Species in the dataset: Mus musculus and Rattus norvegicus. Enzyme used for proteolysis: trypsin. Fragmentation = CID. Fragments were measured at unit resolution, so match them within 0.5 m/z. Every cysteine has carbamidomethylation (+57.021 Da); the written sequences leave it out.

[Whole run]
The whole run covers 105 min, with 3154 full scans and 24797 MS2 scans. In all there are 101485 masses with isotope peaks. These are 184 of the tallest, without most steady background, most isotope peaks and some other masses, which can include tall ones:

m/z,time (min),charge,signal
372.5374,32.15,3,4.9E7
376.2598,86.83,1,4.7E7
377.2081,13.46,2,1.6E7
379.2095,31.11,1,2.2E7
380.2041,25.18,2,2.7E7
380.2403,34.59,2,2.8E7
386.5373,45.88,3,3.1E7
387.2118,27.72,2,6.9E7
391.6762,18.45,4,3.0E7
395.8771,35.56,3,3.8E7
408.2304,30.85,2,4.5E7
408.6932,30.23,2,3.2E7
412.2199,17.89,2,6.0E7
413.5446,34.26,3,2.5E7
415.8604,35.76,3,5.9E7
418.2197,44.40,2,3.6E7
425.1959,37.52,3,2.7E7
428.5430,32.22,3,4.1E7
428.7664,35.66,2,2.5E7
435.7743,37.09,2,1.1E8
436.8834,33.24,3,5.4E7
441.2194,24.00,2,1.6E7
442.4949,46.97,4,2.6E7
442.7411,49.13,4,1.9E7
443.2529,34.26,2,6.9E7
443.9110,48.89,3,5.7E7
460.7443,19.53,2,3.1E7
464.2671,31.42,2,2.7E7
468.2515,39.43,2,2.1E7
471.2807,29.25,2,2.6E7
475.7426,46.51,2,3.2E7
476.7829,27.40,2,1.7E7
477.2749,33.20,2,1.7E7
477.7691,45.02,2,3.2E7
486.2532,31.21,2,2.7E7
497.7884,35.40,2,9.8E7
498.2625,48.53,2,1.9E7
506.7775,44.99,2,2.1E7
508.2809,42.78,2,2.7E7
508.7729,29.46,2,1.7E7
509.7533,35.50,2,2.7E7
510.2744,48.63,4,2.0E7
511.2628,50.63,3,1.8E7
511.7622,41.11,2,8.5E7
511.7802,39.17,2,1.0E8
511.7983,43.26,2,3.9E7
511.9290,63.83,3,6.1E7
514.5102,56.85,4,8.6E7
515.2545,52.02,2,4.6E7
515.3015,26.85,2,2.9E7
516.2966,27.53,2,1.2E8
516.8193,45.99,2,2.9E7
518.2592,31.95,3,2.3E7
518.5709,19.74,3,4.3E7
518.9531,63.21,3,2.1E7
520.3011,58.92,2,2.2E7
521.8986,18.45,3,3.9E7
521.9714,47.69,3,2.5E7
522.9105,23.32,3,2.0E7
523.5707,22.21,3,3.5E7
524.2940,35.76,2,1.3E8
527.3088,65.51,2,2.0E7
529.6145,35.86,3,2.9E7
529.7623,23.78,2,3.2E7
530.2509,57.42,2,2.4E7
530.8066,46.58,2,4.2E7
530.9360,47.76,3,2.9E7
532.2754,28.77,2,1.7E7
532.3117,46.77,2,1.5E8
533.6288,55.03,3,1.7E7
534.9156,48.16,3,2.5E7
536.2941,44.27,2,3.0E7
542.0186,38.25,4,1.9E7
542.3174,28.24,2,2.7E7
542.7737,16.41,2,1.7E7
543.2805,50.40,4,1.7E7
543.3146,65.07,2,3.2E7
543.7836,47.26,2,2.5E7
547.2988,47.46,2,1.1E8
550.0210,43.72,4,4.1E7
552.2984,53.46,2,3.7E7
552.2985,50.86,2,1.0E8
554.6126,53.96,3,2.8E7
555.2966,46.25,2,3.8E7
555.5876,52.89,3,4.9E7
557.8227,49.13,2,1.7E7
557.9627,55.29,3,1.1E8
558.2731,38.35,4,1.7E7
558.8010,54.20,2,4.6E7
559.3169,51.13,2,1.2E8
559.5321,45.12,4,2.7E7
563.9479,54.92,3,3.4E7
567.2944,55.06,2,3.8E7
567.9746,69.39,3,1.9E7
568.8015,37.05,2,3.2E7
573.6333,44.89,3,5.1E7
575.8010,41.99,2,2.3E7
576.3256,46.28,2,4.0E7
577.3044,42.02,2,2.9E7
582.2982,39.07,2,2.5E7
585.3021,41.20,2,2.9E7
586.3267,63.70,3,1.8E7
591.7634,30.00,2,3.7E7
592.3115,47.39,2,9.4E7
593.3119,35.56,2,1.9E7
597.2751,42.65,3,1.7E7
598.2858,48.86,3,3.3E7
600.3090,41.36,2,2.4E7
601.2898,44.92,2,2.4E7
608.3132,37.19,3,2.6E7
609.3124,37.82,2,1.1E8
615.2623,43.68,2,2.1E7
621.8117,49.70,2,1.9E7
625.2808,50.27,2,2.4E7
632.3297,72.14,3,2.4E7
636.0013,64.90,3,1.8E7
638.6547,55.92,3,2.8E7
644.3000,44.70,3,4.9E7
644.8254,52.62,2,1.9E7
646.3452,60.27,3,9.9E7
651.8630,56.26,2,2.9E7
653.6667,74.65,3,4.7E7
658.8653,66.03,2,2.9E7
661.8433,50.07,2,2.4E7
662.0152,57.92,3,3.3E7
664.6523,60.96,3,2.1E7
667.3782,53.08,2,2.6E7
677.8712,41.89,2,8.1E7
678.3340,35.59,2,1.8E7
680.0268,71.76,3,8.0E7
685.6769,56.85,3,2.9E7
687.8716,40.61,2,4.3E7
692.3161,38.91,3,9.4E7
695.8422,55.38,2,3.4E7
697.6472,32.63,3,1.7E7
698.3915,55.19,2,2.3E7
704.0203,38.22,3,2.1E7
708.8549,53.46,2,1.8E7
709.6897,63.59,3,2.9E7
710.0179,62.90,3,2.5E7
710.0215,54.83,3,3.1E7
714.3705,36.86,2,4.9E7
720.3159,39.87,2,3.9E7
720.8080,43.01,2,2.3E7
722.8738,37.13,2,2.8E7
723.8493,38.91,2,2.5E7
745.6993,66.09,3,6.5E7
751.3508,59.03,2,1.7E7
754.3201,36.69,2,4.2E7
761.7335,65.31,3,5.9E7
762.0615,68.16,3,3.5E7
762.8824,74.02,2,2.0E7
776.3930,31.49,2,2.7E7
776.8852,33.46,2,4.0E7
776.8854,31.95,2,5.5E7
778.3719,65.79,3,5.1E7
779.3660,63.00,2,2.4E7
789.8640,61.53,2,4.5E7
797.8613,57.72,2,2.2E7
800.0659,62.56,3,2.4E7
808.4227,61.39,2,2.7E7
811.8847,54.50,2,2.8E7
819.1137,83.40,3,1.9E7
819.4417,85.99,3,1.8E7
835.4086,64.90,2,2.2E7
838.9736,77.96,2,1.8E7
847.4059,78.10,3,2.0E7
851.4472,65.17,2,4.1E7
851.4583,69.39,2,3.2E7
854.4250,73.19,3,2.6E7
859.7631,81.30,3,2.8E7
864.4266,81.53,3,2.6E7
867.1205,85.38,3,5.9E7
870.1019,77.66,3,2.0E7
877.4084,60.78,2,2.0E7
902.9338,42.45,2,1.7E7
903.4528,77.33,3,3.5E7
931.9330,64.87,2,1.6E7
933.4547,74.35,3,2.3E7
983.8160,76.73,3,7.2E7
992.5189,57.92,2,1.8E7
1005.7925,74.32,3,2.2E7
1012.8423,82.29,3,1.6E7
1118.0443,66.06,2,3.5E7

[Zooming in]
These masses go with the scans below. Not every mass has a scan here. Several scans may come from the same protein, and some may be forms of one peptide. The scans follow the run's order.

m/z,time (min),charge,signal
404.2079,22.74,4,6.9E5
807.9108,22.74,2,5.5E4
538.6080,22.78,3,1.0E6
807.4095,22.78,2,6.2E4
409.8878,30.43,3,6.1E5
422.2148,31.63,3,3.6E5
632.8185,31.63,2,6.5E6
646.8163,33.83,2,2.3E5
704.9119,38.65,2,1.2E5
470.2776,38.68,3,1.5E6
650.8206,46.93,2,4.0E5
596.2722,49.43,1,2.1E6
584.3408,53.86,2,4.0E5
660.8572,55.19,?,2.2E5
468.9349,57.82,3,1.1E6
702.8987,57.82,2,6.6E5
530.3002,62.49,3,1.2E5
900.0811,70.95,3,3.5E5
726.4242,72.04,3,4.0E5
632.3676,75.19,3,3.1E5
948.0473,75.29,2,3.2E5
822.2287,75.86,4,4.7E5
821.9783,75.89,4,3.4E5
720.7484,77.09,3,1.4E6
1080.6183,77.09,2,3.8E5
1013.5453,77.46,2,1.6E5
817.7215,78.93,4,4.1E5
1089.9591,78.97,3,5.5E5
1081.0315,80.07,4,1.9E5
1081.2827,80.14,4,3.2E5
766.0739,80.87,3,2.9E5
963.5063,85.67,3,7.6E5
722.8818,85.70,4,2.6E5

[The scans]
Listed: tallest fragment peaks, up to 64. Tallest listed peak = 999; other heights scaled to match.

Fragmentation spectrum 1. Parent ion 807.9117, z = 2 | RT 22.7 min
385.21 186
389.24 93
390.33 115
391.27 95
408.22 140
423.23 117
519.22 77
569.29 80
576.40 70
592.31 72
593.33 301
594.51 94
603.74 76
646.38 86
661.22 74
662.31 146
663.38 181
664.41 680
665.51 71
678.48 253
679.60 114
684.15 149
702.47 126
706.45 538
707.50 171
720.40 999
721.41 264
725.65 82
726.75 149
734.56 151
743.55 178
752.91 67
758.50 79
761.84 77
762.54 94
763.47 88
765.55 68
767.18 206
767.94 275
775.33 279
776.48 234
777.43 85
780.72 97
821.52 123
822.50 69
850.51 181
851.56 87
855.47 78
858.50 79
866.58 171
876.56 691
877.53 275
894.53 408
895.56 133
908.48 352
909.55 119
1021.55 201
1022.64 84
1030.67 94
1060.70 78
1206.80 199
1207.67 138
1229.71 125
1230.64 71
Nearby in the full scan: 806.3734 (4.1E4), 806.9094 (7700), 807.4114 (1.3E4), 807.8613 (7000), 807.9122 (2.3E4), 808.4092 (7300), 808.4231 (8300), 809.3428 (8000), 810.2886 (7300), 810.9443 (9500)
What each peak is:
y3 +CTK: 408.22
y6 +PSQ: 720.40
y7 +T: 821.52
y8 +S: 908.48
y9 +L: 1021.55
y11 +AH: 1229.71
b3 +LRD: 385.21
b5 +AH: 593.33
b6 +L: 706.45
b8 +ST: 894.53
b11 +PSQ: 1206.80
b13^2 +CT: 734.56
y4-NH3: 519.22
b5-NH3: 576.40
b8-H2O: 876.56
b10-H2O: 1060.70
a6: 678.48
a7: 765.55
a8: 866.58
b5 isotope: 594.51
b6 isotope: 707.50
y6 isotope: 721.41
y7 isotope: 822.50
b8 isotope: 895.56
y8 isotope: 909.55
y9 isotope: 1022.64
b11 isotope: 1207.67
y11 isotope: 1230.64
Call: LRDAHLSTPSQCTK via the M+1 peak (prob. 99%)
From: Calcium-activated potassium channel subunit alpha-1 (Kcnma1, Q08460)

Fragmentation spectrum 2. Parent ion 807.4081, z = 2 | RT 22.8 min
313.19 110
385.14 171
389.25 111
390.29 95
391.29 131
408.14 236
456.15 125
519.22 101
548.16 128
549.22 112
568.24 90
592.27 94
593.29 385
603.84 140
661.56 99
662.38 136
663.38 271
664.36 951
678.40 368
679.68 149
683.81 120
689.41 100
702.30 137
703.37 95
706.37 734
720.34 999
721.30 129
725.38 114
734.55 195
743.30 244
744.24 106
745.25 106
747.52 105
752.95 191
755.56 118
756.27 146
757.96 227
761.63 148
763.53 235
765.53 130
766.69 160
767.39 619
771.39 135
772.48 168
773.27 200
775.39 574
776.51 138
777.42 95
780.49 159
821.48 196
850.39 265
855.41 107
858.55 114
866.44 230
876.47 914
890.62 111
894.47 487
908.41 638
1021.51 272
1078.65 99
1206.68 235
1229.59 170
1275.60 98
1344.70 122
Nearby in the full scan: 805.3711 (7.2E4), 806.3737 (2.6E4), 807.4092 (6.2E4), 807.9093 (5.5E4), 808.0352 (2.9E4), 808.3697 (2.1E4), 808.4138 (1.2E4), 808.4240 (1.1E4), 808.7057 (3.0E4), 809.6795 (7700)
What each peak is:
y3 +CTK: 408.14
y6 +PSQ: 720.34
y7 +T: 821.48
y8 +S: 908.41
y9 +L: 1021.51
y11 +AH: 1229.59
y12 +D: 1344.70
b3 +LRD: 385.14
b4 +A: 456.15
b5 +H: 593.29
b6 +L: 706.37
b8 +ST: 894.47
b10 +PS: 1078.65
b11 +Q: 1206.68
b13^2 +CT: 734.55
y4-NH3: 519.22
y6-H2O: 702.30
b6-NH3: 689.41
b7-H2O: 775.39
b8-H2O: 876.47
a6: 678.40
a8: 866.44
y6 isotope: 721.30
b7-H2O isotope: 776.51
Call: LRDAHLSTPSQCTK (prob. 99%)
From: Calcium-activated potassium channel subunit alpha-1 (Kcnma1, Q08460)

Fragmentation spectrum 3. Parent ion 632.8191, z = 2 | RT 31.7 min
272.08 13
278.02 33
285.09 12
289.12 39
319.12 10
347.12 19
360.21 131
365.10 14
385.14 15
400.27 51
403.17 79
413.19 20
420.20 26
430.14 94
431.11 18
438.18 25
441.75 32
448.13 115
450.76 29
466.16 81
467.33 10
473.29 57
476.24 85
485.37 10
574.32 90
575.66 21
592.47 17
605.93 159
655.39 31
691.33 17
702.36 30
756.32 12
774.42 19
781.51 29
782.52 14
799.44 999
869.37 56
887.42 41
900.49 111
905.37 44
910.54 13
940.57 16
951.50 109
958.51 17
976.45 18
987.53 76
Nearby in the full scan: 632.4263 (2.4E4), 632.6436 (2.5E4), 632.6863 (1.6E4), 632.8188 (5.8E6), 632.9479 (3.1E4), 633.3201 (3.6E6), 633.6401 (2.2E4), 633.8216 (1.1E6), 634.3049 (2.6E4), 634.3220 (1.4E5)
What each peak is:
y2 +NR: 289.12
y3 +A: 360.21
y4 +L: 473.29
y5 +T: 574.32
y6 +Q: 702.36
y7 +P: 799.44
y7^2: 400.27
y8 +T: 900.49
y8^2: 450.76
y9 +S: 987.53
b3 +GGY: 278.02
b5 +ST: 466.16
b7 +PQ: 691.33
b9 +TL: 905.37
b10 +A: 976.45
y7-H2O: 781.51
y8-H2O^2: 441.75
b5-H2O: 448.13
b9-H2O: 887.42
a5: 438.18
b5 isotope: 467.33
y7-H2O isotope: 782.52
Call: GGYSTPQTLANR (prob. 99%)
From: Calcium-activated potassium channel subunit alpha-1 (Kcnma1, Q08460)

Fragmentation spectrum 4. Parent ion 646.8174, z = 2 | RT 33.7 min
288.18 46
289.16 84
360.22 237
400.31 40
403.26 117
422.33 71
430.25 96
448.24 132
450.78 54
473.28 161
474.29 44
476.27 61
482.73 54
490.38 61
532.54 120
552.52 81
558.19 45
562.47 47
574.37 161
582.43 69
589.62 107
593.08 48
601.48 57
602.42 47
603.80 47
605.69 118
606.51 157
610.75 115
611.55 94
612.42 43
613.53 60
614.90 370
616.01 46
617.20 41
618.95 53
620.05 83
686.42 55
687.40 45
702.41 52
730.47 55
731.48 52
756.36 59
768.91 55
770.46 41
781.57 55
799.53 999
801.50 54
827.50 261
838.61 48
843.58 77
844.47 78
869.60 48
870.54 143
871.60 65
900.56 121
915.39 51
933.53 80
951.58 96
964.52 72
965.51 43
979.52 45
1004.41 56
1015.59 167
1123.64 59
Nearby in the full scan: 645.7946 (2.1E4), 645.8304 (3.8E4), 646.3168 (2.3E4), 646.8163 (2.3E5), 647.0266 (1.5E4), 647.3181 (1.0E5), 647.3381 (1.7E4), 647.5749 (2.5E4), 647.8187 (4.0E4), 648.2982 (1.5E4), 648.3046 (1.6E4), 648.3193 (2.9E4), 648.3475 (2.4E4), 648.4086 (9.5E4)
Relative to scan 3, the neutral mass is about 28.00 Da heavier. The peaks in common include scan 3's y2, y3, y4, y5, y7, y7^2, y8 and y8^2. Shifted by that mass: scan 3's b9 to 933.53, y9 to 1015.59.
What each peak is:
y2 +NR: 289.16
y3 +A: 360.22
y4 +L: 473.28
y5 +T: 574.37
y7 +PQ: 799.53
y7^2: 400.31
y8 +T: 900.56
y8^2: 450.78
y9 +S[Formyl]: 1015.59
b9: 933.53
y7-H2O: 781.57
b5-H2O: 476.27
b9-H2O: 915.39
y4 isotope: 474.29
Call: GGYS[Formyl]TPQTLANR (prob. 85%); or anything else (prob. 15%)
From: Calcium-activated potassium channel subunit alpha-1 (Kcnma1, Q08460)

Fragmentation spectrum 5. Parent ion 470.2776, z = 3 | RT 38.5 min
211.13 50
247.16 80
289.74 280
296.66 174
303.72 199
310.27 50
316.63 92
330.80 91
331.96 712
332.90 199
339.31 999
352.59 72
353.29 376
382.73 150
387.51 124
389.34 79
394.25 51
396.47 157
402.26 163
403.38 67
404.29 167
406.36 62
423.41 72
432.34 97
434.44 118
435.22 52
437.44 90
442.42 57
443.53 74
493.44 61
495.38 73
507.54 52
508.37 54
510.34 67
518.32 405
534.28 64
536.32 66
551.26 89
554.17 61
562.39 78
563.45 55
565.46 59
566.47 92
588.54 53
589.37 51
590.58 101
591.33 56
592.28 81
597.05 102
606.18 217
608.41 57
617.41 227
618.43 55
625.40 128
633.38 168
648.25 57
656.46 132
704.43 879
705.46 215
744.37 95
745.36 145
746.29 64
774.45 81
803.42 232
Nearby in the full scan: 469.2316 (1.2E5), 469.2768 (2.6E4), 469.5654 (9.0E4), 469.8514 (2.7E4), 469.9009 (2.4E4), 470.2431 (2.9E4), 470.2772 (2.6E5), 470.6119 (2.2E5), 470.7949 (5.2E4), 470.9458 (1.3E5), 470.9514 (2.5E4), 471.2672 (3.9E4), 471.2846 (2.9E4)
What each peak is:
y3 +QEK: 404.29
y4 +N: 518.32
y5 +V: 617.41
y6 +S: 704.43
y7 +V: 803.42
y7^2: 402.26
y9^2 +PL: 507.54
y12^2 +GKL: 656.46
b5: 493.44
b6^2 +L: 303.72
b9-H2O^2: 437.44
y5 isotope: 618.43
Call: PGKLPLVSVNQEK (prob. 99%)
From: Calcium-activated potassium channel subunit alpha-1 (Kcnma1, Q08460)

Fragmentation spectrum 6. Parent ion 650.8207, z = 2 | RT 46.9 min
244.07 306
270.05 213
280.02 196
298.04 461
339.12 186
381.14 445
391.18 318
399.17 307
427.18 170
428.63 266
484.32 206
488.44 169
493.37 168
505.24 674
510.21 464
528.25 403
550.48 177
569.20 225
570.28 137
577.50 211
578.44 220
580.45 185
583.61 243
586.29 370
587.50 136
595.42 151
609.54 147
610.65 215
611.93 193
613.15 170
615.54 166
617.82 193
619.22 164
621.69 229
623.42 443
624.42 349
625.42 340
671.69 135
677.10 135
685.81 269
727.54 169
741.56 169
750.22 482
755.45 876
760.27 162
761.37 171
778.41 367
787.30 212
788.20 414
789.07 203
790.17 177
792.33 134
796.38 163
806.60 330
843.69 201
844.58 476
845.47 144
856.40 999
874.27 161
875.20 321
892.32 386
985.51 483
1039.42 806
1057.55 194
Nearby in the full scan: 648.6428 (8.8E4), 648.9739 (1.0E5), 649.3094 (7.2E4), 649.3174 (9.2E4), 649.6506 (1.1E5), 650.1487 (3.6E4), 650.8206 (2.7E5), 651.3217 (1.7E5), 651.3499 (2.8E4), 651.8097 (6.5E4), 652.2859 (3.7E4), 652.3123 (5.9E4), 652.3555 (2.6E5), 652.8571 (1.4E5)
What each peak is:
y2 +PK: 244.07
y3 +F: 391.18
y4 +N: 505.24
y6 +LH: 755.45
y7 +T: 856.40
y8 +E: 985.51
y8^2: 493.37
y9^2 +W: 586.29
b6: 796.38
b8 +NF: 1057.55
b2-H2O: 298.04
b3-H2O: 427.18
b4-H2O: 528.25
b7-H2O: 892.32
b8-H2O: 1039.42
Call: EWETLHNFPK (prob. 99%)
From: Calcium-activated potassium channel subunit alpha-1 (Kcnma1, Q08460)

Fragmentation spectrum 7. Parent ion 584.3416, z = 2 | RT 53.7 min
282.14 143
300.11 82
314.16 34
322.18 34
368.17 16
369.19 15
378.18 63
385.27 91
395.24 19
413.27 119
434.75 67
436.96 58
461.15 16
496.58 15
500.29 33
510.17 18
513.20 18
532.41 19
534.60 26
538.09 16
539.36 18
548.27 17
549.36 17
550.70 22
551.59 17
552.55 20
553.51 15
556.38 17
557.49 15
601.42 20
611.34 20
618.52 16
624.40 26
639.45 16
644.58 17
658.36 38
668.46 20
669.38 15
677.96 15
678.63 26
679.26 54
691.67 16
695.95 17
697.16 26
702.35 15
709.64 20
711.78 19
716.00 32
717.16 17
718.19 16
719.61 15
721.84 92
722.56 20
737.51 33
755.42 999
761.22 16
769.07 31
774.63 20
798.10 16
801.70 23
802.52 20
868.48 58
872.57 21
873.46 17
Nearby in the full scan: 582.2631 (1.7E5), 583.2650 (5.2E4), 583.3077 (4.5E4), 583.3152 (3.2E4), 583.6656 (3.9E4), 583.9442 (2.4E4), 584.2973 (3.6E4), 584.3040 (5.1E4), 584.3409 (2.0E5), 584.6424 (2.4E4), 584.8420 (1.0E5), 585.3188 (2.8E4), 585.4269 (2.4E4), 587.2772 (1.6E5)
What each peak is:
y4: 500.29
y5 +T: 601.42
y6 +G: 658.36
y7 +P: 755.42
y7^2: 378.18
y8 +L: 868.48
y8^2: 434.75
b3 +VSI: 300.11
b4 +L: 413.27
b7 +PGT: 668.46
b3-H2O: 282.14
a4 or y3-H2O: 385.27
Call: VSILPGTPLS[Formyl]R (prob. 80%); or VSILPGT[Formyl]PLSR (prob. 10%); or anything else (prob. 10%)
The peaks do not settle the modification site.
From: Calcium-activated potassium channel subunit alpha-1 (Kcnma1, Q08460)

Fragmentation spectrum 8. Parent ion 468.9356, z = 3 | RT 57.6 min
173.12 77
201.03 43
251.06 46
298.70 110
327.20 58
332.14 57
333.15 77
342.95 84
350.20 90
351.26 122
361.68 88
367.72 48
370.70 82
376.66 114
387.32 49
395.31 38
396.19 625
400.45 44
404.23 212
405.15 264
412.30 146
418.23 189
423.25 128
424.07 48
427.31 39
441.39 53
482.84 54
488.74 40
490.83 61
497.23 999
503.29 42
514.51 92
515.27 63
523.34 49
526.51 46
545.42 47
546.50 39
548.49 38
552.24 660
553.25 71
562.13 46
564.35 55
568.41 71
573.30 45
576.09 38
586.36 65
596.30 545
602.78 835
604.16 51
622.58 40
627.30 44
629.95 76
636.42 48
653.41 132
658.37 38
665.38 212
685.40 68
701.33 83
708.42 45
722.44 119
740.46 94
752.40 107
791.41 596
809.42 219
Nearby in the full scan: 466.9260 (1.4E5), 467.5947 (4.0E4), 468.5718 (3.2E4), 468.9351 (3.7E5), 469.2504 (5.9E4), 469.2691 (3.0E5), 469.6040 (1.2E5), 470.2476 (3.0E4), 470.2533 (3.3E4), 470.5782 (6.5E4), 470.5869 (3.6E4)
What each peak is:
y3 +YLK: 423.25
y4 +E: 552.24
y5 +I: 665.38
y6 +S: 752.40
y6^2: 376.66
y7 +G: 809.42
b2 +HI: 251.06
b3 +V: 350.20
b4 +F: 497.23
b5 +V: 596.30
b5^2: 298.70
b6 +G: 653.41
b6^2: 327.20
b7 +S: 740.46
b7^2: 370.70
b8^2 +I: 427.31
b10^2 +EY: 573.30
b11^2 +L: 629.95
y7-H2O^2: 396.19
b7-H2O^2: 361.68
b8-H2O^2: 418.23
y7^2 or y3-H2O: 405.15
y3 isotope: 424.07
y4 isotope: 553.25
Call: HIVFVGSIEYLK (prob. 99%)
From: Calcium-activated potassium channel subunit alpha-1 (Kcnma1, Q08460)

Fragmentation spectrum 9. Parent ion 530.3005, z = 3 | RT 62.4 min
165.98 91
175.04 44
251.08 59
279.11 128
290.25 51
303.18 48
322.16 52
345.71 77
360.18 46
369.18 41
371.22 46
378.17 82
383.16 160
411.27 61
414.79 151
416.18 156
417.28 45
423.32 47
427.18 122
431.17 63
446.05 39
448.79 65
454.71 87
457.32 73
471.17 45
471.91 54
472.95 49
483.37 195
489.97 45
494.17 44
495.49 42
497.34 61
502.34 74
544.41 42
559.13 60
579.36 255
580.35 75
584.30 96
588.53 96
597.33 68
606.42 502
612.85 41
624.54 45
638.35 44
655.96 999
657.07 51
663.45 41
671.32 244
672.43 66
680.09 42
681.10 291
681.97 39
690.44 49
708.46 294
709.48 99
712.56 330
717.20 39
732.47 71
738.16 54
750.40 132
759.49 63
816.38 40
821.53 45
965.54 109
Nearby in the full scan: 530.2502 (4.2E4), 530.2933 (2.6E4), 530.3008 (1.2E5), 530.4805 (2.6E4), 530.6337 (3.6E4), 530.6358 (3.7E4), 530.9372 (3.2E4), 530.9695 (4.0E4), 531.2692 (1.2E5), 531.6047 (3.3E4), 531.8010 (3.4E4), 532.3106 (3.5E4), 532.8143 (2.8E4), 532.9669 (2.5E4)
What each peak is:
y1 +R: 175.04
y2 +K: 303.18
y3 +L: 416.18
y4 +Y: 579.36
y5 +E: 708.46
y6 +I: 821.53
y6^2: 411.27
y7^2 +S: 454.71
y8 +G: 965.54
y8^2: 483.37
y10^2 +FV: 606.42
y11^2 +V: 655.96
y12^2 +I: 712.56
b1 +[Formyl]-H: 165.98
b2 +I: 279.11
b3 +V: 378.17
y5-H2O: 690.44
b3-H2O: 360.18
b7-H2O: 750.40
a2: 251.08
y3 isotope: 417.28
y4 isotope: 580.35
y5 isotope: 709.48
Call: [Formyl]-HIVFVGSIEYLKR (prob. 85%); or anything else (prob. 15%)
From: Calcium-activated potassium channel subunit alpha-1 (Kcnma1, Q08460)

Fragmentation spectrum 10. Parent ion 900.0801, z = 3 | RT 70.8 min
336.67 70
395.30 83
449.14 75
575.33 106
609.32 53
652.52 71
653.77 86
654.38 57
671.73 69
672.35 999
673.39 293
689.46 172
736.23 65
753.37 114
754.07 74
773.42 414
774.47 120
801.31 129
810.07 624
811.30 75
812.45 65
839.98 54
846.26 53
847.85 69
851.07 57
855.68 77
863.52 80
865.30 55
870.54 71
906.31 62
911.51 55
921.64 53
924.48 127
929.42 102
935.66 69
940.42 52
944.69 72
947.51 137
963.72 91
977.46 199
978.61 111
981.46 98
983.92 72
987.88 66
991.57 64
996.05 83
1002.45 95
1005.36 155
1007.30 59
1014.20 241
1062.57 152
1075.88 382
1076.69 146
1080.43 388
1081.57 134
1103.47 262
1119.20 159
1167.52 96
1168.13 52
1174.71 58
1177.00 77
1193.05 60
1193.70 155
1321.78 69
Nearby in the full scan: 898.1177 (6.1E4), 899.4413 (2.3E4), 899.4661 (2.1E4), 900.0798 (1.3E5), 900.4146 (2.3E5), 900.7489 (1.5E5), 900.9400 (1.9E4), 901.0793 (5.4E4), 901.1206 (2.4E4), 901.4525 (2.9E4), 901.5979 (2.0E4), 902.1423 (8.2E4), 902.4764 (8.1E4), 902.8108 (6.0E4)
What each peak is:
y5: 575.33
y6 +P: 672.35
y7 +T: 773.42
y9 +GF: 977.46
y12^2 +NSQ: 653.77
y13^2 +A: 689.46
y14^2 +Q: 753.37
y15^2 +L: 810.07
y18^2 +IGV: 944.69
y21^2 +DDS: 1103.47
b5: 609.32
b8 +DSI: 924.48
b9 +G: 981.46
b10 +V: 1080.43
b11 +L: 1193.70
b12 +Q: 1321.78
b18^2: 963.72
b19^2 +T: 1014.20
y18-H2O^2: 935.66
b12-H2O^2: 652.52
b20^2 or b10-H2O: 1062.57
y6 isotope: 673.39
y7 isotope: 774.47
y9 isotope: 978.61
b10 isotope: 1081.57
Call: SMQFDDSIGVLQANSQGFTPPGMDR (prob. 99%)
From: Calcium-activated potassium channel subunit alpha-1 (Kcnma1, Q08460)

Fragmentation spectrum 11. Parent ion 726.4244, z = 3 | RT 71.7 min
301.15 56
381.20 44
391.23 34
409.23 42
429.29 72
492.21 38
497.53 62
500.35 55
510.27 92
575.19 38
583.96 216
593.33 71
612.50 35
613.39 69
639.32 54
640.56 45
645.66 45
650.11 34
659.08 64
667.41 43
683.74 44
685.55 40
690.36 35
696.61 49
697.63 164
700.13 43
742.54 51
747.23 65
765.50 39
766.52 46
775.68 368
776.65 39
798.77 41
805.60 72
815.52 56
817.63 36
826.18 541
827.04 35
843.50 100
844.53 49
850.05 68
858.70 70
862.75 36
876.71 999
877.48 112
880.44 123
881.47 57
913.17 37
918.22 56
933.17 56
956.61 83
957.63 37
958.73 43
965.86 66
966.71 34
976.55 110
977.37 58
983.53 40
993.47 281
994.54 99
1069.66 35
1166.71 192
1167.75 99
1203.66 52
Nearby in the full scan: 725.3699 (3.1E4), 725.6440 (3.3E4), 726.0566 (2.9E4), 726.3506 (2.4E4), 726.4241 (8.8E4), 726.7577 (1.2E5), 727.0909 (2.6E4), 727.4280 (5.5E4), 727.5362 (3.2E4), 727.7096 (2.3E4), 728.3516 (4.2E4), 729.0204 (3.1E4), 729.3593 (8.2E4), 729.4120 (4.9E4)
What each peak is:
y3 +PGK: 301.15
y4 +K: 429.29
y5 +A: 500.35
y6 +L: 613.39
y7 +E: 742.54
y8 +T: 843.50
y9 +I: 956.61
y10 +I: 1069.66
y11 +P: 1166.71
y11^2: 583.96
y13^2 +NI: 697.63
y15^2 +GV: 775.68
y16^2 +T: 826.18
y17^2 +T: 876.71
y18^2 +I: 933.17
y19^2 +S: 976.55
b4-NH3: 409.23
b5-NH3: 510.27
b9-H2O: 880.44
b10-H2O: 993.47
b12-H2O: 1203.66
y8 isotope: 844.53
y9 isotope: 957.63
b10-H2O isotope: 994.54
y11 isotope: 1167.75
Call: QPSITTGVNIPIITELAKPGK (prob. 99%)
From: Calcium-activated potassium channel subunit alpha-1 (Kcnma1, Q08460)

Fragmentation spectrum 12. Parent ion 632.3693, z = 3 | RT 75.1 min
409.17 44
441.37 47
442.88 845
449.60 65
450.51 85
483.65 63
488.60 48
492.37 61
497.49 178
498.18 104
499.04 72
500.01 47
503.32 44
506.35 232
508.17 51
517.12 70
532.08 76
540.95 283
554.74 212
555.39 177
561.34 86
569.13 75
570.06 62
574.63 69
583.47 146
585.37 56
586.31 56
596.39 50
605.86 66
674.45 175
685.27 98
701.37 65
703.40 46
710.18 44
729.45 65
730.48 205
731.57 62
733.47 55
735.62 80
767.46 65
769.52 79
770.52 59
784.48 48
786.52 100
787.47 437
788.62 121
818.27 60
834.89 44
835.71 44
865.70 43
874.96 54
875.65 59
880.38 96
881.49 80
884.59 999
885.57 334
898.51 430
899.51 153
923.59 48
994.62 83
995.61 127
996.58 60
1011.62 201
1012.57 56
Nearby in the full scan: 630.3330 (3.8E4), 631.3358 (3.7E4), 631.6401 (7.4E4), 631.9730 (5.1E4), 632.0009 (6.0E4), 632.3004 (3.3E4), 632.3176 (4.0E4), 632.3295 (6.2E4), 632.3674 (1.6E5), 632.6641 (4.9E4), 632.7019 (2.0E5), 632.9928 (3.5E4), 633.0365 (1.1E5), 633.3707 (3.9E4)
Compared with scan 11, the neutral mass is about 282.17 Da lighter. Shifted by that mass, divided by the ion's charge: scan 11's y8 to 561.34 (y5 here), y9 to 674.45 (y6 here), y10 to 787.47 (y7 here), y11 to 884.59 (y8 here), y11^2 to 442.88 (y8^2 here).
What each peak is:
y5: 561.34
y6 +I: 674.45
y7 +I: 787.47
y8 +P: 884.59
y8^2: 442.88
y11^2 +VNI: 605.86
y14^2 +TTG: 735.62
y16^2 +SI: 835.71
b8: 784.48
b9 +N: 898.51
b10 +I: 1011.62
b10^2: 506.35
b11^2 +P: 554.74
y7-H2O: 769.52
b8-NH3: 767.46
b10-H2O^2: 497.49
y13^2 or b7: 685.27
y7 isotope: 788.62
y8 isotope: 885.57
b9 isotope: 899.51
b10 isotope: 1012.57
Call: QPSITTGVNIPIITELAK (prob. 99%)
From: Calcium-activated potassium channel subunit alpha-1 (Kcnma1, Q08460)

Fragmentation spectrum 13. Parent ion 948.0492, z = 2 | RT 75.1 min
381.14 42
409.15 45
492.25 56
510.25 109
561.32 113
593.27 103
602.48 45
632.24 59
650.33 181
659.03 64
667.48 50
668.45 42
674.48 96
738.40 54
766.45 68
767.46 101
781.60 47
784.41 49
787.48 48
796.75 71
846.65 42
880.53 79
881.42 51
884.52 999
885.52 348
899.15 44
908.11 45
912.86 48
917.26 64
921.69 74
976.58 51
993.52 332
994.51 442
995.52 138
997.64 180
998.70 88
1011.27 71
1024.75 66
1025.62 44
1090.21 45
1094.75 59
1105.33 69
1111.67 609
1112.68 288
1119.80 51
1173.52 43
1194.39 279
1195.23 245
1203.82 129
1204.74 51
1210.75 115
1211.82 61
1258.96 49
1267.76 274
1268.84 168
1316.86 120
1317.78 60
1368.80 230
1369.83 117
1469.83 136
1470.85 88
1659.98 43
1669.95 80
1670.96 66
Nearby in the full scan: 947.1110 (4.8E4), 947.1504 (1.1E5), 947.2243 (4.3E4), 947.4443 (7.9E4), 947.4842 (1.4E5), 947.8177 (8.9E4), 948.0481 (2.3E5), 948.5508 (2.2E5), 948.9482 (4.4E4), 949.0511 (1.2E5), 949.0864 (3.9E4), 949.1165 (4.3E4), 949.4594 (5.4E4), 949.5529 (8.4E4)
Same neutral mass as scan 12, in a different charge state and at about the same time. Shared peaks include scan 12's b8, y5, y6, y7 and y8.
What each peak is:
y5: 561.32
y6 +I: 674.48
y7 +I: 787.48
y8 +P: 884.52
y9 +I: 997.64
y10 +N: 1111.67
y11 +V: 1210.75
y12 +G: 1267.76
y13 +T: 1368.80
y14 +T: 1469.83
y16 +SI: 1669.95
b8: 784.41
b4-NH3: 409.15
b5-NH3: 510.25
b7-H2O: 667.48
b8-H2O: 766.45
b8-NH3: 767.46
b9-H2O: 880.53
b10-H2O: 993.52
b10-NH3: 994.51
b12-H2O: 1203.82
b13-H2O: 1316.86
b16-H2O: 1659.98
y8 isotope: 885.52
b10-NH3 isotope: 995.52
y9 isotope: 998.70
y10 isotope: 1112.68
y11 isotope: 1211.82
y12 isotope: 1268.84
y13 isotope: 1369.83
y14 isotope: 1470.85
y16 isotope: 1670.96
Call: QPSITTGVNIPIITELAK (prob. 99%)
From: Calcium-activated potassium channel subunit alpha-1 (Kcnma1, Q08460)

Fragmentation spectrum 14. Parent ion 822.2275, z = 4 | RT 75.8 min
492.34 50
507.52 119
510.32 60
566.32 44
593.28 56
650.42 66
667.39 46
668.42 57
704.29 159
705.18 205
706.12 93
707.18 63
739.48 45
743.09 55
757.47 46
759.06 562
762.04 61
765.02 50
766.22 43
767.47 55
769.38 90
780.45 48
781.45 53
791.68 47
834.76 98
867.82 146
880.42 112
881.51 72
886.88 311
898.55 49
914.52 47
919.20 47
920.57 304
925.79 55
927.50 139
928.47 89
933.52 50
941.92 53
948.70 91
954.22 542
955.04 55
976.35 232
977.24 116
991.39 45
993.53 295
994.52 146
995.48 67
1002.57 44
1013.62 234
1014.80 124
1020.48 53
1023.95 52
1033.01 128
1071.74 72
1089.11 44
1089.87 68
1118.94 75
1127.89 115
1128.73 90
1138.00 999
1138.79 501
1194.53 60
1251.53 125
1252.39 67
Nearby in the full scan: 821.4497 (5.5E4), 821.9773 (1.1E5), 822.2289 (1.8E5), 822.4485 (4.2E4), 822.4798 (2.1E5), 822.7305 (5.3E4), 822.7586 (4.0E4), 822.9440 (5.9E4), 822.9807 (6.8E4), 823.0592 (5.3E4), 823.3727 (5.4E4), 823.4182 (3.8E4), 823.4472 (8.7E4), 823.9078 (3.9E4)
What each peak is:
y6: 704.29
y9 +PLV: 1013.62
y9^2: 507.52
y13^2: 705.18
y17^2: 925.79
y18^2 +T: 976.35
y19^2 +I: 1033.01
y20^2 +I: 1089.11
y21^2 +P: 1138.00
y21^3: 759.06
y23^2 +NI: 1251.53
y23^3: 834.76
y24^3 +V: 867.82
y25^3 +G: 886.88
y26^3 +T: 920.57
y27^3 +T: 954.22
b5-NH3: 510.32
b7-H2O: 667.39
b8-NH3: 767.47
b9-H2O: 880.42
b10-H2O: 993.53
b22-H2O^2: 1127.89
b10-H2O isotope: 994.52
y9 isotope: 1014.80
Call: QPSITTGVNIPIITELAKPGKLPLVSVNQEK via the M+1 peak (prob. 98%)
From: Calcium-activated potassium channel subunit alpha-1 (Kcnma1, Q08460)

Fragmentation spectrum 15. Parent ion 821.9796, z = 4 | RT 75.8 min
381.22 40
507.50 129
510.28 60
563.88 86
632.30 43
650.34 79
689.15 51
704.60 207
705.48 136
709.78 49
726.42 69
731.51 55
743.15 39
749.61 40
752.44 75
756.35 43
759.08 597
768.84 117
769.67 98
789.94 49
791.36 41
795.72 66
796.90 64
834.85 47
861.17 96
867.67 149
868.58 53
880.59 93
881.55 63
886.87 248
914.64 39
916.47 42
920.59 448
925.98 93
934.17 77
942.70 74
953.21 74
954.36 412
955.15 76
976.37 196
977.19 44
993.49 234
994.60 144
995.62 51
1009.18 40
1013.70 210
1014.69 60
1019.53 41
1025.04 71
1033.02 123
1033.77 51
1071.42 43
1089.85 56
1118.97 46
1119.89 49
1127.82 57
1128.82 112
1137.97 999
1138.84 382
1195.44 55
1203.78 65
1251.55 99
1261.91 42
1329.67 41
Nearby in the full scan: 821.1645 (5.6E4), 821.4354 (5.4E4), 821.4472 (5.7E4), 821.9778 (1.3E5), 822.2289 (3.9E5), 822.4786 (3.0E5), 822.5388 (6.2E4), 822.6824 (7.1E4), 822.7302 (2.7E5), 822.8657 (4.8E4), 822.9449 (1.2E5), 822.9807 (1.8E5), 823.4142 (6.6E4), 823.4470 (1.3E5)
What each peak is:
y6: 704.60
y8 +LV: 916.47
y9 +P: 1013.70
y9^2: 507.50
y10^2 +L: 563.88
y14^2: 768.84
y16^2 +LA: 861.17
y17^2 +E: 925.98
y18^2 +T: 976.37
y19^2 +I: 1033.02
y21^2 +PI: 1137.97
y21^3: 759.08
y23^2 +NI: 1251.55
y24^3 +V: 867.67
y25^3 +G: 886.87
y26^3 +T: 920.59
y27^3 +T: 954.36
y21-H2O^2: 1128.82
b5-NH3: 510.28
b10-H2O: 993.49
b9-H2O or y25-H2O^3: 880.59
b10-H2O isotope: 994.60
y9 isotope: 1014.69
Call: QPSITTGVNIPIITELAKPGKLPLVSVNQEK (prob. 99%)
From: Calcium-activated potassium channel subunit alpha-1 (Kcnma1, Q08460)

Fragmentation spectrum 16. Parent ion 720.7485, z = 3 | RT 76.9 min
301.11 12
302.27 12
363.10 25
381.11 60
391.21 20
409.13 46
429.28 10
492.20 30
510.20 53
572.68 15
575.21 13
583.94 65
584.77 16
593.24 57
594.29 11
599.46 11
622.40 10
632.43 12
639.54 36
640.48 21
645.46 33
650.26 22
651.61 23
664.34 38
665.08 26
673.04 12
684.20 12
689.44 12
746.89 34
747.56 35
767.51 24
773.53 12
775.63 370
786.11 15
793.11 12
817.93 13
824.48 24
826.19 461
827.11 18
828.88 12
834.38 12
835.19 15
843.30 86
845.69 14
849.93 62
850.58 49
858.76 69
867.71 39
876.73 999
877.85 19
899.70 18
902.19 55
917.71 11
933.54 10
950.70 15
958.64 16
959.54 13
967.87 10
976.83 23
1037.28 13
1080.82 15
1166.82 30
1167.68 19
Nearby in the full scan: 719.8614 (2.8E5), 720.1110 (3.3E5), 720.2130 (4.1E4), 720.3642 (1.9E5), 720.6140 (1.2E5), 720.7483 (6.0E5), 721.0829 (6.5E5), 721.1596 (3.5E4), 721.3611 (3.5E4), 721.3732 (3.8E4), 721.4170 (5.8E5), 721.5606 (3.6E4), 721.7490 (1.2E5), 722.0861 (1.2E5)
Against scan 11, the neutral mass is about 17.03 Da lighter. The peaks in common include scan 11's y8, y11, y11^2, y15^2, y16^2, y17^2 and y19^2.
What each peak is:
y8: 843.30
y11 +PII: 1166.82
y11^2: 583.94
y14^2 +VNI: 746.89
y15^2 +G: 775.63
y16^2 +T: 826.19
y17^2 +T: 876.73
y19^2 +SI: 976.83
b4: 409.13
b5 +T: 510.20
b8 +TGV: 767.51
b4-H2O: 391.21
b5-H2O: 492.20
b6-H2O: 593.24
b6-H2O isotope: 594.29
y11 isotope: 1167.68
Call: [Gln->pyro-Glu]-QPSITTGVNIPIITELAKPGK (prob. 99%)
From: Calcium-activated potassium channel subunit alpha-1 (Kcnma1, Q08460)

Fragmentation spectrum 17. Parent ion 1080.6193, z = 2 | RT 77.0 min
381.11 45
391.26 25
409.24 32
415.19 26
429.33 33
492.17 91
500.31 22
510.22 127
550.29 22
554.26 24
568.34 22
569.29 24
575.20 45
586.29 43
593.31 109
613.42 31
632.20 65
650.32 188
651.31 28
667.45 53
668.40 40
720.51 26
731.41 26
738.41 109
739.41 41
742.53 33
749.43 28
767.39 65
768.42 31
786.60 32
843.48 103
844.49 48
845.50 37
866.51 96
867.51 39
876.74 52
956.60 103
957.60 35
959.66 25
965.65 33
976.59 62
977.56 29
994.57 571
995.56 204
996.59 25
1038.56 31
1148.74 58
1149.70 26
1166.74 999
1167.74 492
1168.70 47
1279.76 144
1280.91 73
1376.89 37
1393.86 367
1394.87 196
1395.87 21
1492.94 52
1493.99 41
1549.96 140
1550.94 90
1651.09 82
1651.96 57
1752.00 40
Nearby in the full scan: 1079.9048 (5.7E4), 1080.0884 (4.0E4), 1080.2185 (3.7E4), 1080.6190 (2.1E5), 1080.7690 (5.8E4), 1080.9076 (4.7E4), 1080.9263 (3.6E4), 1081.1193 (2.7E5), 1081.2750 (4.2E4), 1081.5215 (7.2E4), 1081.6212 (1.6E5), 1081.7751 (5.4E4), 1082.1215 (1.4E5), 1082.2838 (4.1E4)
Same neutral mass as scan 16, in a different charge state and at about the same time. Shared peaks include scan 16's b4, b5, b8, y8, y11 and y17^2.
What each peak is:
y4: 429.33
y5 +A: 500.31
y6 +L: 613.42
y7 +E: 742.53
y8 +T: 843.48
y9 +I: 956.60
y11 +PI: 1166.74
y12 +I: 1279.76
y13 +N: 1393.86
y14 +V: 1492.94
y15 +G: 1549.96
y16 +T: 1651.09
y17 +T: 1752.00
y17^2: 876.74
b4: 409.24
b5 +T: 510.22
b8 +TGV: 767.39
b10 +NI: 994.57
y11-H2O: 1148.74
y13-NH3: 1376.89
b4-H2O: 391.26
b5-H2O: 492.17
b6-H2O: 593.31
b7-H2O: 650.32
b8-H2O: 749.43
b8 isotope: 768.42
y8 isotope: 844.49
y9 isotope: 957.60
b10 isotope: 995.56
y11 isotope: 1167.74
y12 isotope: 1280.91
y13 isotope: 1394.87
y14 isotope: 1493.99
y15 isotope: 1550.94
y16 isotope: 1651.96
Call: [Gln->pyro-Glu]-QPSITTGVNIPIITELAKPGK (prob. 99%)
From: Calcium-activated potassium channel subunit alpha-1 (Kcnma1, Q08460)

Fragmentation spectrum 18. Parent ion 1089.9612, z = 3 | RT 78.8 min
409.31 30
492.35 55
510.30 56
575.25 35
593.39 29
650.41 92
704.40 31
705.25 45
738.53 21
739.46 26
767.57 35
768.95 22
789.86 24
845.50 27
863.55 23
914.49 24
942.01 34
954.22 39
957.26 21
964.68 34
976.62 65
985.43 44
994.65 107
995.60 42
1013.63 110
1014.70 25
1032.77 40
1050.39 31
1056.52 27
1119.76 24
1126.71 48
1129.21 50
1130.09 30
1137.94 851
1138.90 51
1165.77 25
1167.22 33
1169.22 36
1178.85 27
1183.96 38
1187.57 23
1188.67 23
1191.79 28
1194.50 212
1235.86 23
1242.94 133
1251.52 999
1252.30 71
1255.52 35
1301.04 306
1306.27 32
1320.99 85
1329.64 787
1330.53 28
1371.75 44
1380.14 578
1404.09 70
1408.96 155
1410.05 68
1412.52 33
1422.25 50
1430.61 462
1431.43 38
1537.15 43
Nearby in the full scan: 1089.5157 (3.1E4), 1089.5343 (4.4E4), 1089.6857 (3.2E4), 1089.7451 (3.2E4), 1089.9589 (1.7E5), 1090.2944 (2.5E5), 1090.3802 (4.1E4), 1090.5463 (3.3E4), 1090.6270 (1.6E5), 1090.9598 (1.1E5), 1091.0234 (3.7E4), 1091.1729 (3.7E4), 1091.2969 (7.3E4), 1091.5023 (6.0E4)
Compared with scan 15, this peptide measures about 17.03 Da lighter. The peaks in common include scan 15's y6, y9, y19^2, y21^2 and y23^2.
What each peak is:
y6: 704.40
y9 +PLV: 1013.63
y10 +L: 1126.71
y13 +PGK: 1408.96
y19^2: 1032.77
y21^2 +PI: 1137.94
y22^2 +I: 1194.50
y23^2 +N: 1251.52
y24^2 +V: 1301.04
y25^2 +G: 1329.64
y26^2 +T: 1380.14
y27^2 +T: 1430.61
b4: 409.31
b5 +T: 510.30
b8 +TGV: 767.57
b10 +NI: 994.65
y25-NH3^2: 1320.99
b5-H2O: 492.35
b6-H2O: 593.39
b7-H2O: 650.41
b9-H2O: 863.55
a8: 739.46
y9 isotope: 1014.70
y13 isotope: 1410.05
Call: [Gln->pyro-Glu]-QPSITTGVNIPIITELAKPGKLPLVSVNQEK (prob. 90%)
From: Calcium-activated potassium channel subunit alpha-1 (Kcnma1, Q08460)

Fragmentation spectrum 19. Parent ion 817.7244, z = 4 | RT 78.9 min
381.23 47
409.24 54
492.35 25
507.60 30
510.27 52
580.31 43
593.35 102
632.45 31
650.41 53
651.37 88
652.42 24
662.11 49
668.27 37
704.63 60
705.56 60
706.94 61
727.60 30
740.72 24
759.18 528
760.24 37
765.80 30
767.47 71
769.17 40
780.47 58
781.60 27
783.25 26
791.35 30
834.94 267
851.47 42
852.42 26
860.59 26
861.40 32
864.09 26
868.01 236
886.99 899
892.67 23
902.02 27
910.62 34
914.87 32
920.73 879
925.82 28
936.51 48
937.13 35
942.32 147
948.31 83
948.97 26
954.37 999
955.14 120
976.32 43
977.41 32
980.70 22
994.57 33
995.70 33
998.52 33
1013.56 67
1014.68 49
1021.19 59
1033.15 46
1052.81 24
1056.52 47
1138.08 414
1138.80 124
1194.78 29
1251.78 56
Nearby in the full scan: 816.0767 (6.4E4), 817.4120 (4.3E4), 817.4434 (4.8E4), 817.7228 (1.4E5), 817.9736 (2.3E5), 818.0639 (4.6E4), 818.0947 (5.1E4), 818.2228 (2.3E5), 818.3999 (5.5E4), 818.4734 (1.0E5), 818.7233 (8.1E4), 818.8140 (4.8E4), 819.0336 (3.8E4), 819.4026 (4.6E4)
Same neutral mass as scan 18, at another charge and at about the same time. The peaks in common include scan 18's b4, b5, b8, b10, y9 and y21^2.
What each peak is:
y9: 1013.56
y21^2: 1138.08
y21^3: 759.18
y23^3 +NI: 834.94
y24^3 +V: 868.01
y25^3 +G: 886.99
y27^3 +TT: 954.37
b4: 409.24
b5 +T: 510.27
b7 +TG: 668.27
b8 +V: 767.47
b10 +NI: 994.57
b6-H2O: 593.35
b7-NH3 or y18^3: 651.37
y27-H2O^3 or y27-NH3^3: 948.31
y9 isotope: 1014.68
Call: [Gln->pyro-Glu]-QPSITTGVNIPIITELAKPGKLPLVSVNQEK (prob. 98%)
From: Calcium-activated potassium channel subunit alpha-1 (Kcnma1, Q08460)

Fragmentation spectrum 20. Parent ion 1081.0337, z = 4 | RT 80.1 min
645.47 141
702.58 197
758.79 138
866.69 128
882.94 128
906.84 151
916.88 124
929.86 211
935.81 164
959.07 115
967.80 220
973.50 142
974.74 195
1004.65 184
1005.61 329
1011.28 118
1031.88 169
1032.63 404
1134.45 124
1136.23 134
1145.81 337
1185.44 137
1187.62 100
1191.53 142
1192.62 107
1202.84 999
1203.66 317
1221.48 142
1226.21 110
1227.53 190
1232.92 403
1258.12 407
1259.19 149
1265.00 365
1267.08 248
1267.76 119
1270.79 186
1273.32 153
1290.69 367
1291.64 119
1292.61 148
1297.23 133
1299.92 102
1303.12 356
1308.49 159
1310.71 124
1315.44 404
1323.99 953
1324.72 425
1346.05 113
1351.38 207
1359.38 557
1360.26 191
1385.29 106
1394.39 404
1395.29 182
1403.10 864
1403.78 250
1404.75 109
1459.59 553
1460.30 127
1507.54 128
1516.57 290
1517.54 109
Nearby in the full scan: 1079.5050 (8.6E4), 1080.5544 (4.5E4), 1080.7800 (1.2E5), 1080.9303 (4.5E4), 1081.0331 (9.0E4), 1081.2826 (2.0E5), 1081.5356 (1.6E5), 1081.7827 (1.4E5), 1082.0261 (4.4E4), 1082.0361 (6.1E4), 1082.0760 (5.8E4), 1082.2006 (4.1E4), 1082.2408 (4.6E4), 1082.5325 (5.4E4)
What each peak is:
y6: 645.47
y15^2: 866.69
y17^2 +DT: 974.74
y20^2 +NID: 1145.81
y21^2 +N: 1202.84
y22^2 +Q: 1267.08
y23^2 +D: 1323.99
y25^2 +SA: 1403.10
y27^2 +IL: 1516.57
y32^3: 1232.92
b10: 1191.53
b11 +V: 1290.69
b21^2: 1187.62
y12^2 or b12^2: 702.58
y11-H2O or y33^3: 1270.79
y12 or b12: 1403.78
b26^2 or y26^2: 1459.59
b10 isotope: 1192.62
b11 isotope: 1291.64
Call: AVNINLCDMCVILSADQNNIDDTSLQDKECILASLNIK (prob. 65%); or AVNINLCDMCVILSANQNNIDDTSLQDKECILASLNIK via the M+1 peak (prob. 25%)
More than one peptide fits the precursor and some of the fragments.
From: Calcium-activated potassium channel subunit alpha-1 (Kcnma1, Q08460) (or a close relative), if the peptide is right

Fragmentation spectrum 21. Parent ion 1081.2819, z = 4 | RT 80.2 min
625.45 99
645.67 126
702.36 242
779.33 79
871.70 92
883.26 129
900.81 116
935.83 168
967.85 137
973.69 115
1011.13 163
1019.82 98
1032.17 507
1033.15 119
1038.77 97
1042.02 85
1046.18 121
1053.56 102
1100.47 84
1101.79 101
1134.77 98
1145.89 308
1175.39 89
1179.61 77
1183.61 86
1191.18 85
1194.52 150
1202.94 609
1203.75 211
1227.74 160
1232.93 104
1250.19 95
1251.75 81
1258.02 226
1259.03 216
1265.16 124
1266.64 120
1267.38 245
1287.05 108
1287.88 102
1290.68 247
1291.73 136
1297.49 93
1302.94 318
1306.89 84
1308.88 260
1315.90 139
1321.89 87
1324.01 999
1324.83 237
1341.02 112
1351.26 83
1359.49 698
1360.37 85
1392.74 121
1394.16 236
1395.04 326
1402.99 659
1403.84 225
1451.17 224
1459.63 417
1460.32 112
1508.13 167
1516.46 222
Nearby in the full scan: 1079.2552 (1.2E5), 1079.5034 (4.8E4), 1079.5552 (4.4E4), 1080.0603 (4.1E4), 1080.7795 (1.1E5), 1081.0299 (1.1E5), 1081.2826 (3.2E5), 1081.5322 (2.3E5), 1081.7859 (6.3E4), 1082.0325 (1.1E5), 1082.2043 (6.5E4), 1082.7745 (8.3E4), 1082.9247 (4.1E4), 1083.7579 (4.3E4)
What each peak is:
y8: 871.70
y18^2: 1032.17
y20^2 +NI: 1145.89
y21^2 +N: 1202.94
y22^2 +Q: 1266.64
y23^2 +D: 1324.01
y24^2 +A: 1359.49
y25^2 +S: 1402.99
y27^2 +IL: 1516.46
y34^3: 1308.88
b6: 625.45
b11: 1290.68
b26^2 or y26^2: 1459.63
b11 isotope: 1291.73
Call: AVNINLCDMCVILSADQNNIDDTSLQDKECILASLNIK via the M+1 peak (prob. 35%); or AVNINLCDMCVILSAN[Deamidated]QNNIDDTSLQDKECILASLNIK via the M+1 peak (prob. 15%); or AVNINLCDMCVILSANQNNIDDTSLQDKECILASLNIK via the M+2 peak (prob. 15%); or AVNINLCDMCVILSANQNN[Deamidated]IDDTSLQDKECILASLNIK via the M+1 peak (prob. 10%); or anything else (prob. 25%)
From: Calcium-activated potassium channel subunit alpha-1 (Kcnma1, Q08460) (or a close relative), if the peptide is right

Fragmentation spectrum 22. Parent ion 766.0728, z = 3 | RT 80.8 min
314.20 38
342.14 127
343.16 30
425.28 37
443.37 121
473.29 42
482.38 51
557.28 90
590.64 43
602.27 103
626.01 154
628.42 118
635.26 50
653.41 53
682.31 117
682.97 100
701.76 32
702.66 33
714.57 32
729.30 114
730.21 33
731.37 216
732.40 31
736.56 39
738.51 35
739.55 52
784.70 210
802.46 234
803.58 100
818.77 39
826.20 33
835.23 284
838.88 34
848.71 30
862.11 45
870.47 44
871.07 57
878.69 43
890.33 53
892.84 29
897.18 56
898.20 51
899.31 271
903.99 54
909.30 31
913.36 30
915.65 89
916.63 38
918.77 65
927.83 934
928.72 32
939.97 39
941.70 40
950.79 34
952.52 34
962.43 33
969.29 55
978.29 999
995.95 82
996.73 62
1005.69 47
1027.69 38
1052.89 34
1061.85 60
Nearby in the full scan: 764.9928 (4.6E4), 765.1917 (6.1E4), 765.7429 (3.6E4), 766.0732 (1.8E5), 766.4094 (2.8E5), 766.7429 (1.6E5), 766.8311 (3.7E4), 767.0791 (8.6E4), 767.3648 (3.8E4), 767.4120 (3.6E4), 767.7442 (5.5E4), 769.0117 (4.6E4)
What each peak is:
y4: 473.29
y5 +E: 602.27
y6 +E: 731.37
y7 +A: 802.46
y8 +I: 915.65
y14^2: 784.70
y15^2 +T: 835.23
y16^2 +A: 870.47
y17^2 +G: 899.31
y18^2 +G: 927.83
y19^2 +T: 978.29
y20^2 +V: 1027.69
b3 +[Formyl]-TLV: 342.14
b4 +T: 443.37
b6 +GG: 557.28
b7 +A: 628.42
b8 +T: 729.30
b4-H2O: 425.28
b13-H2O^2: 626.01
b14-H2O^2: 682.31
b20-H2O^2: 995.95
a3: 314.20
b8 isotope: 730.21
y6 isotope: 732.40
y7 isotope: 803.58
y8 isotope: 916.63
Call: [Formyl]-TLVTGGATPELEALIAEENALR (prob. 80%); or T[Formyl]LVTGGATPELEALIAEENALR (prob. 5%); or anything else (prob. 15%)
The peaks do not settle the modification site.
From: Calcium-activated potassium channel subunit alpha-1 (Kcnma1, Q08460)

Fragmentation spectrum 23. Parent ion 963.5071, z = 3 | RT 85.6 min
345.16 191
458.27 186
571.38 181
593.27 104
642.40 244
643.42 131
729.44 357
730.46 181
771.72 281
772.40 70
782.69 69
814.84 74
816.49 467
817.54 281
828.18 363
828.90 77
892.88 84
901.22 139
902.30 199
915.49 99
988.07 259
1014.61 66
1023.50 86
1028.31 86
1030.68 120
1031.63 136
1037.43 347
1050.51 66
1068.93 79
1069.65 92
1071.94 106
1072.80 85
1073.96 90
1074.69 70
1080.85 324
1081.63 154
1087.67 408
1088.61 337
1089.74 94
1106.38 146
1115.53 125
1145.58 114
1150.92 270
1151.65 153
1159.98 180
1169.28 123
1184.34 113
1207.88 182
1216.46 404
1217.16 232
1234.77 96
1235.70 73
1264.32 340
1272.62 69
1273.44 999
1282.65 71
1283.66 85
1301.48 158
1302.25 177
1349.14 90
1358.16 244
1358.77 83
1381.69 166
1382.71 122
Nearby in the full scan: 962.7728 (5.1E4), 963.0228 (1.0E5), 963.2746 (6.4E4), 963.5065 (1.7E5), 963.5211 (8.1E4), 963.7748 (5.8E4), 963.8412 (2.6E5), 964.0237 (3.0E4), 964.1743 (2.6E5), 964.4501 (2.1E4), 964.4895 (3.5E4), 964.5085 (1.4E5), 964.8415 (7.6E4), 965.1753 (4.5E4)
What each peak is:
y3 +GLR: 345.16
y4 +I: 458.27
y5 +L: 571.38
y6 +A: 642.40
y7 +S: 729.44
y8 +S: 816.49
y9 +V: 915.49
y10 +D: 1030.68
y11 +G: 1087.67
y12 +F: 1234.77
b13: 1282.65
b14 +V: 1381.69
b15^2 +C: 771.72
b16^2 +I: 828.18
b20^2: 1037.43
b21^2 +S: 1080.85
b23^2 +SA: 1159.98
b24^2 +L: 1216.46
b25^2 +I: 1272.62
b27^2 +GL: 1358.16
y11-H2O: 1069.65
y25^2 or b26^2: 1301.48
y6 isotope: 643.42
y7 isotope: 730.46
y8 isotope: 817.54
y11 isotope: 1088.61
y12 isotope: 1235.70
b14 isotope: 1382.71
Call: SEAAMTVLSGHVVVCIFGDVSSALIGLR (prob. 99%)
From: Calcium-activated potassium channel subunit alpha-1 (Kcnma1, Q08460)

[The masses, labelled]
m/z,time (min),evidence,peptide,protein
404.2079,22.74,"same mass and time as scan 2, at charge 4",LRDAHLSTPSQCTK,Kcnma1
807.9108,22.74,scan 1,LRDAHLSTPSQCTK via the M+1 peak,Kcnma1
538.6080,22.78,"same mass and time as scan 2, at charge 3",LRDAHLSTPSQCTK,Kcnma1
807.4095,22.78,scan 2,LRDAHLSTPSQCTK,Kcnma1
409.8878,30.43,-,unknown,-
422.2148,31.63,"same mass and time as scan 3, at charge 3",GGYSTPQTLANR,Kcnma1
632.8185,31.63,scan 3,GGYSTPQTLANR,Kcnma1
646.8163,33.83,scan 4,GGYS[Formyl]TPQTLANR,Kcnma1
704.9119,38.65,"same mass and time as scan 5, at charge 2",PGKLPLVSVNQEK,Kcnma1
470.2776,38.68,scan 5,PGKLPLVSVNQEK,Kcnma1
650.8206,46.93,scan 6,EWETLHNFPK,Kcnma1
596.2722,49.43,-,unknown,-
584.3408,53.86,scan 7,VSILPGTPLS[Formyl]R (site uncertain),Kcnma1
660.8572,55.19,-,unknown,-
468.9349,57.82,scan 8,HIVFVGSIEYLK,Kcnma1
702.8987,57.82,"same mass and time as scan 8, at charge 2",HIVFVGSIEYLK,Kcnma1
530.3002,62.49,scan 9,[Formyl]-HIVFVGSIEYLKR,Kcnma1
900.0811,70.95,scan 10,SMQFDDSIGVLQANSQGFTPPGMDR,Kcnma1
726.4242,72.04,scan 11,QPSITTGVNIPIITELAKPGK,Kcnma1
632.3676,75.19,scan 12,QPSITTGVNIPIITELAK,Kcnma1
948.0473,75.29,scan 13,QPSITTGVNIPIITELAK,Kcnma1
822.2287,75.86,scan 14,QPSITTGVNIPIITELAKPGKLPLVSVNQEK via the M+1 peak,Kcnma1
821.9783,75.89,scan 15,QPSITTGVNIPIITELAKPGKLPLVSVNQEK,Kcnma1
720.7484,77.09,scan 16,[Gln->pyro-Glu]-QPSITTGVNIPIITELAKPGK,Kcnma1
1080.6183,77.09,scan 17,[Gln->pyro-Glu]-QPSITTGVNIPIITELAKPGK,Kcnma1
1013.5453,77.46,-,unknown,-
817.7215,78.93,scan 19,[Gln->pyro-Glu]-QPSITTGVNIPIITELAKPGKLPLVSVNQEK,Kcnma1
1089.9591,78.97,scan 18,[Gln->pyro-Glu]-QPSITTGVNIPIITELAKPGKLPLVSVNQEK,Kcnma1
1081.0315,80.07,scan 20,AVNINLCDMCVILSADQNNIDDTSLQDKECILASLNIK (uncertain),"Kcnma1 (or a close relative), if the peptide is right"
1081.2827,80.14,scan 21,AVNINLCDMCVILSADQNNIDDTSLQDKECILASLNIK via the M+1 peak (only a guess),"Kcnma1 (or a close relative), if the peptide is right"
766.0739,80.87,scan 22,[Formyl]-TLVTGGATPELEALIAEENALR (site uncertain),Kcnma1
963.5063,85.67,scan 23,SEAAMTVLSGHVVVCIFGDVSSALIGLR,Kcnma1
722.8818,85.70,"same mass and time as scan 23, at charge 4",SEAAMTVLSGHVVVCIFGDVSSALIGLR,Kcnma1

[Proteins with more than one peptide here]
- Scans 1, 2, 3, 4, 5, 6, 7, 8, 9, 10, 11, 12, 13, 14, 15, 16, 17, 18, 19, 22 and 23: 13 peptides of Calcium-activated potassium channel subunit alpha-1 (Kcnma1, Q08460). These scans cover residues 777-804, 822-855, 898-922, 936-966, 1035-1068 and 1113-1126 of its 1209 residues. Scans 20 and 21 may belong here too.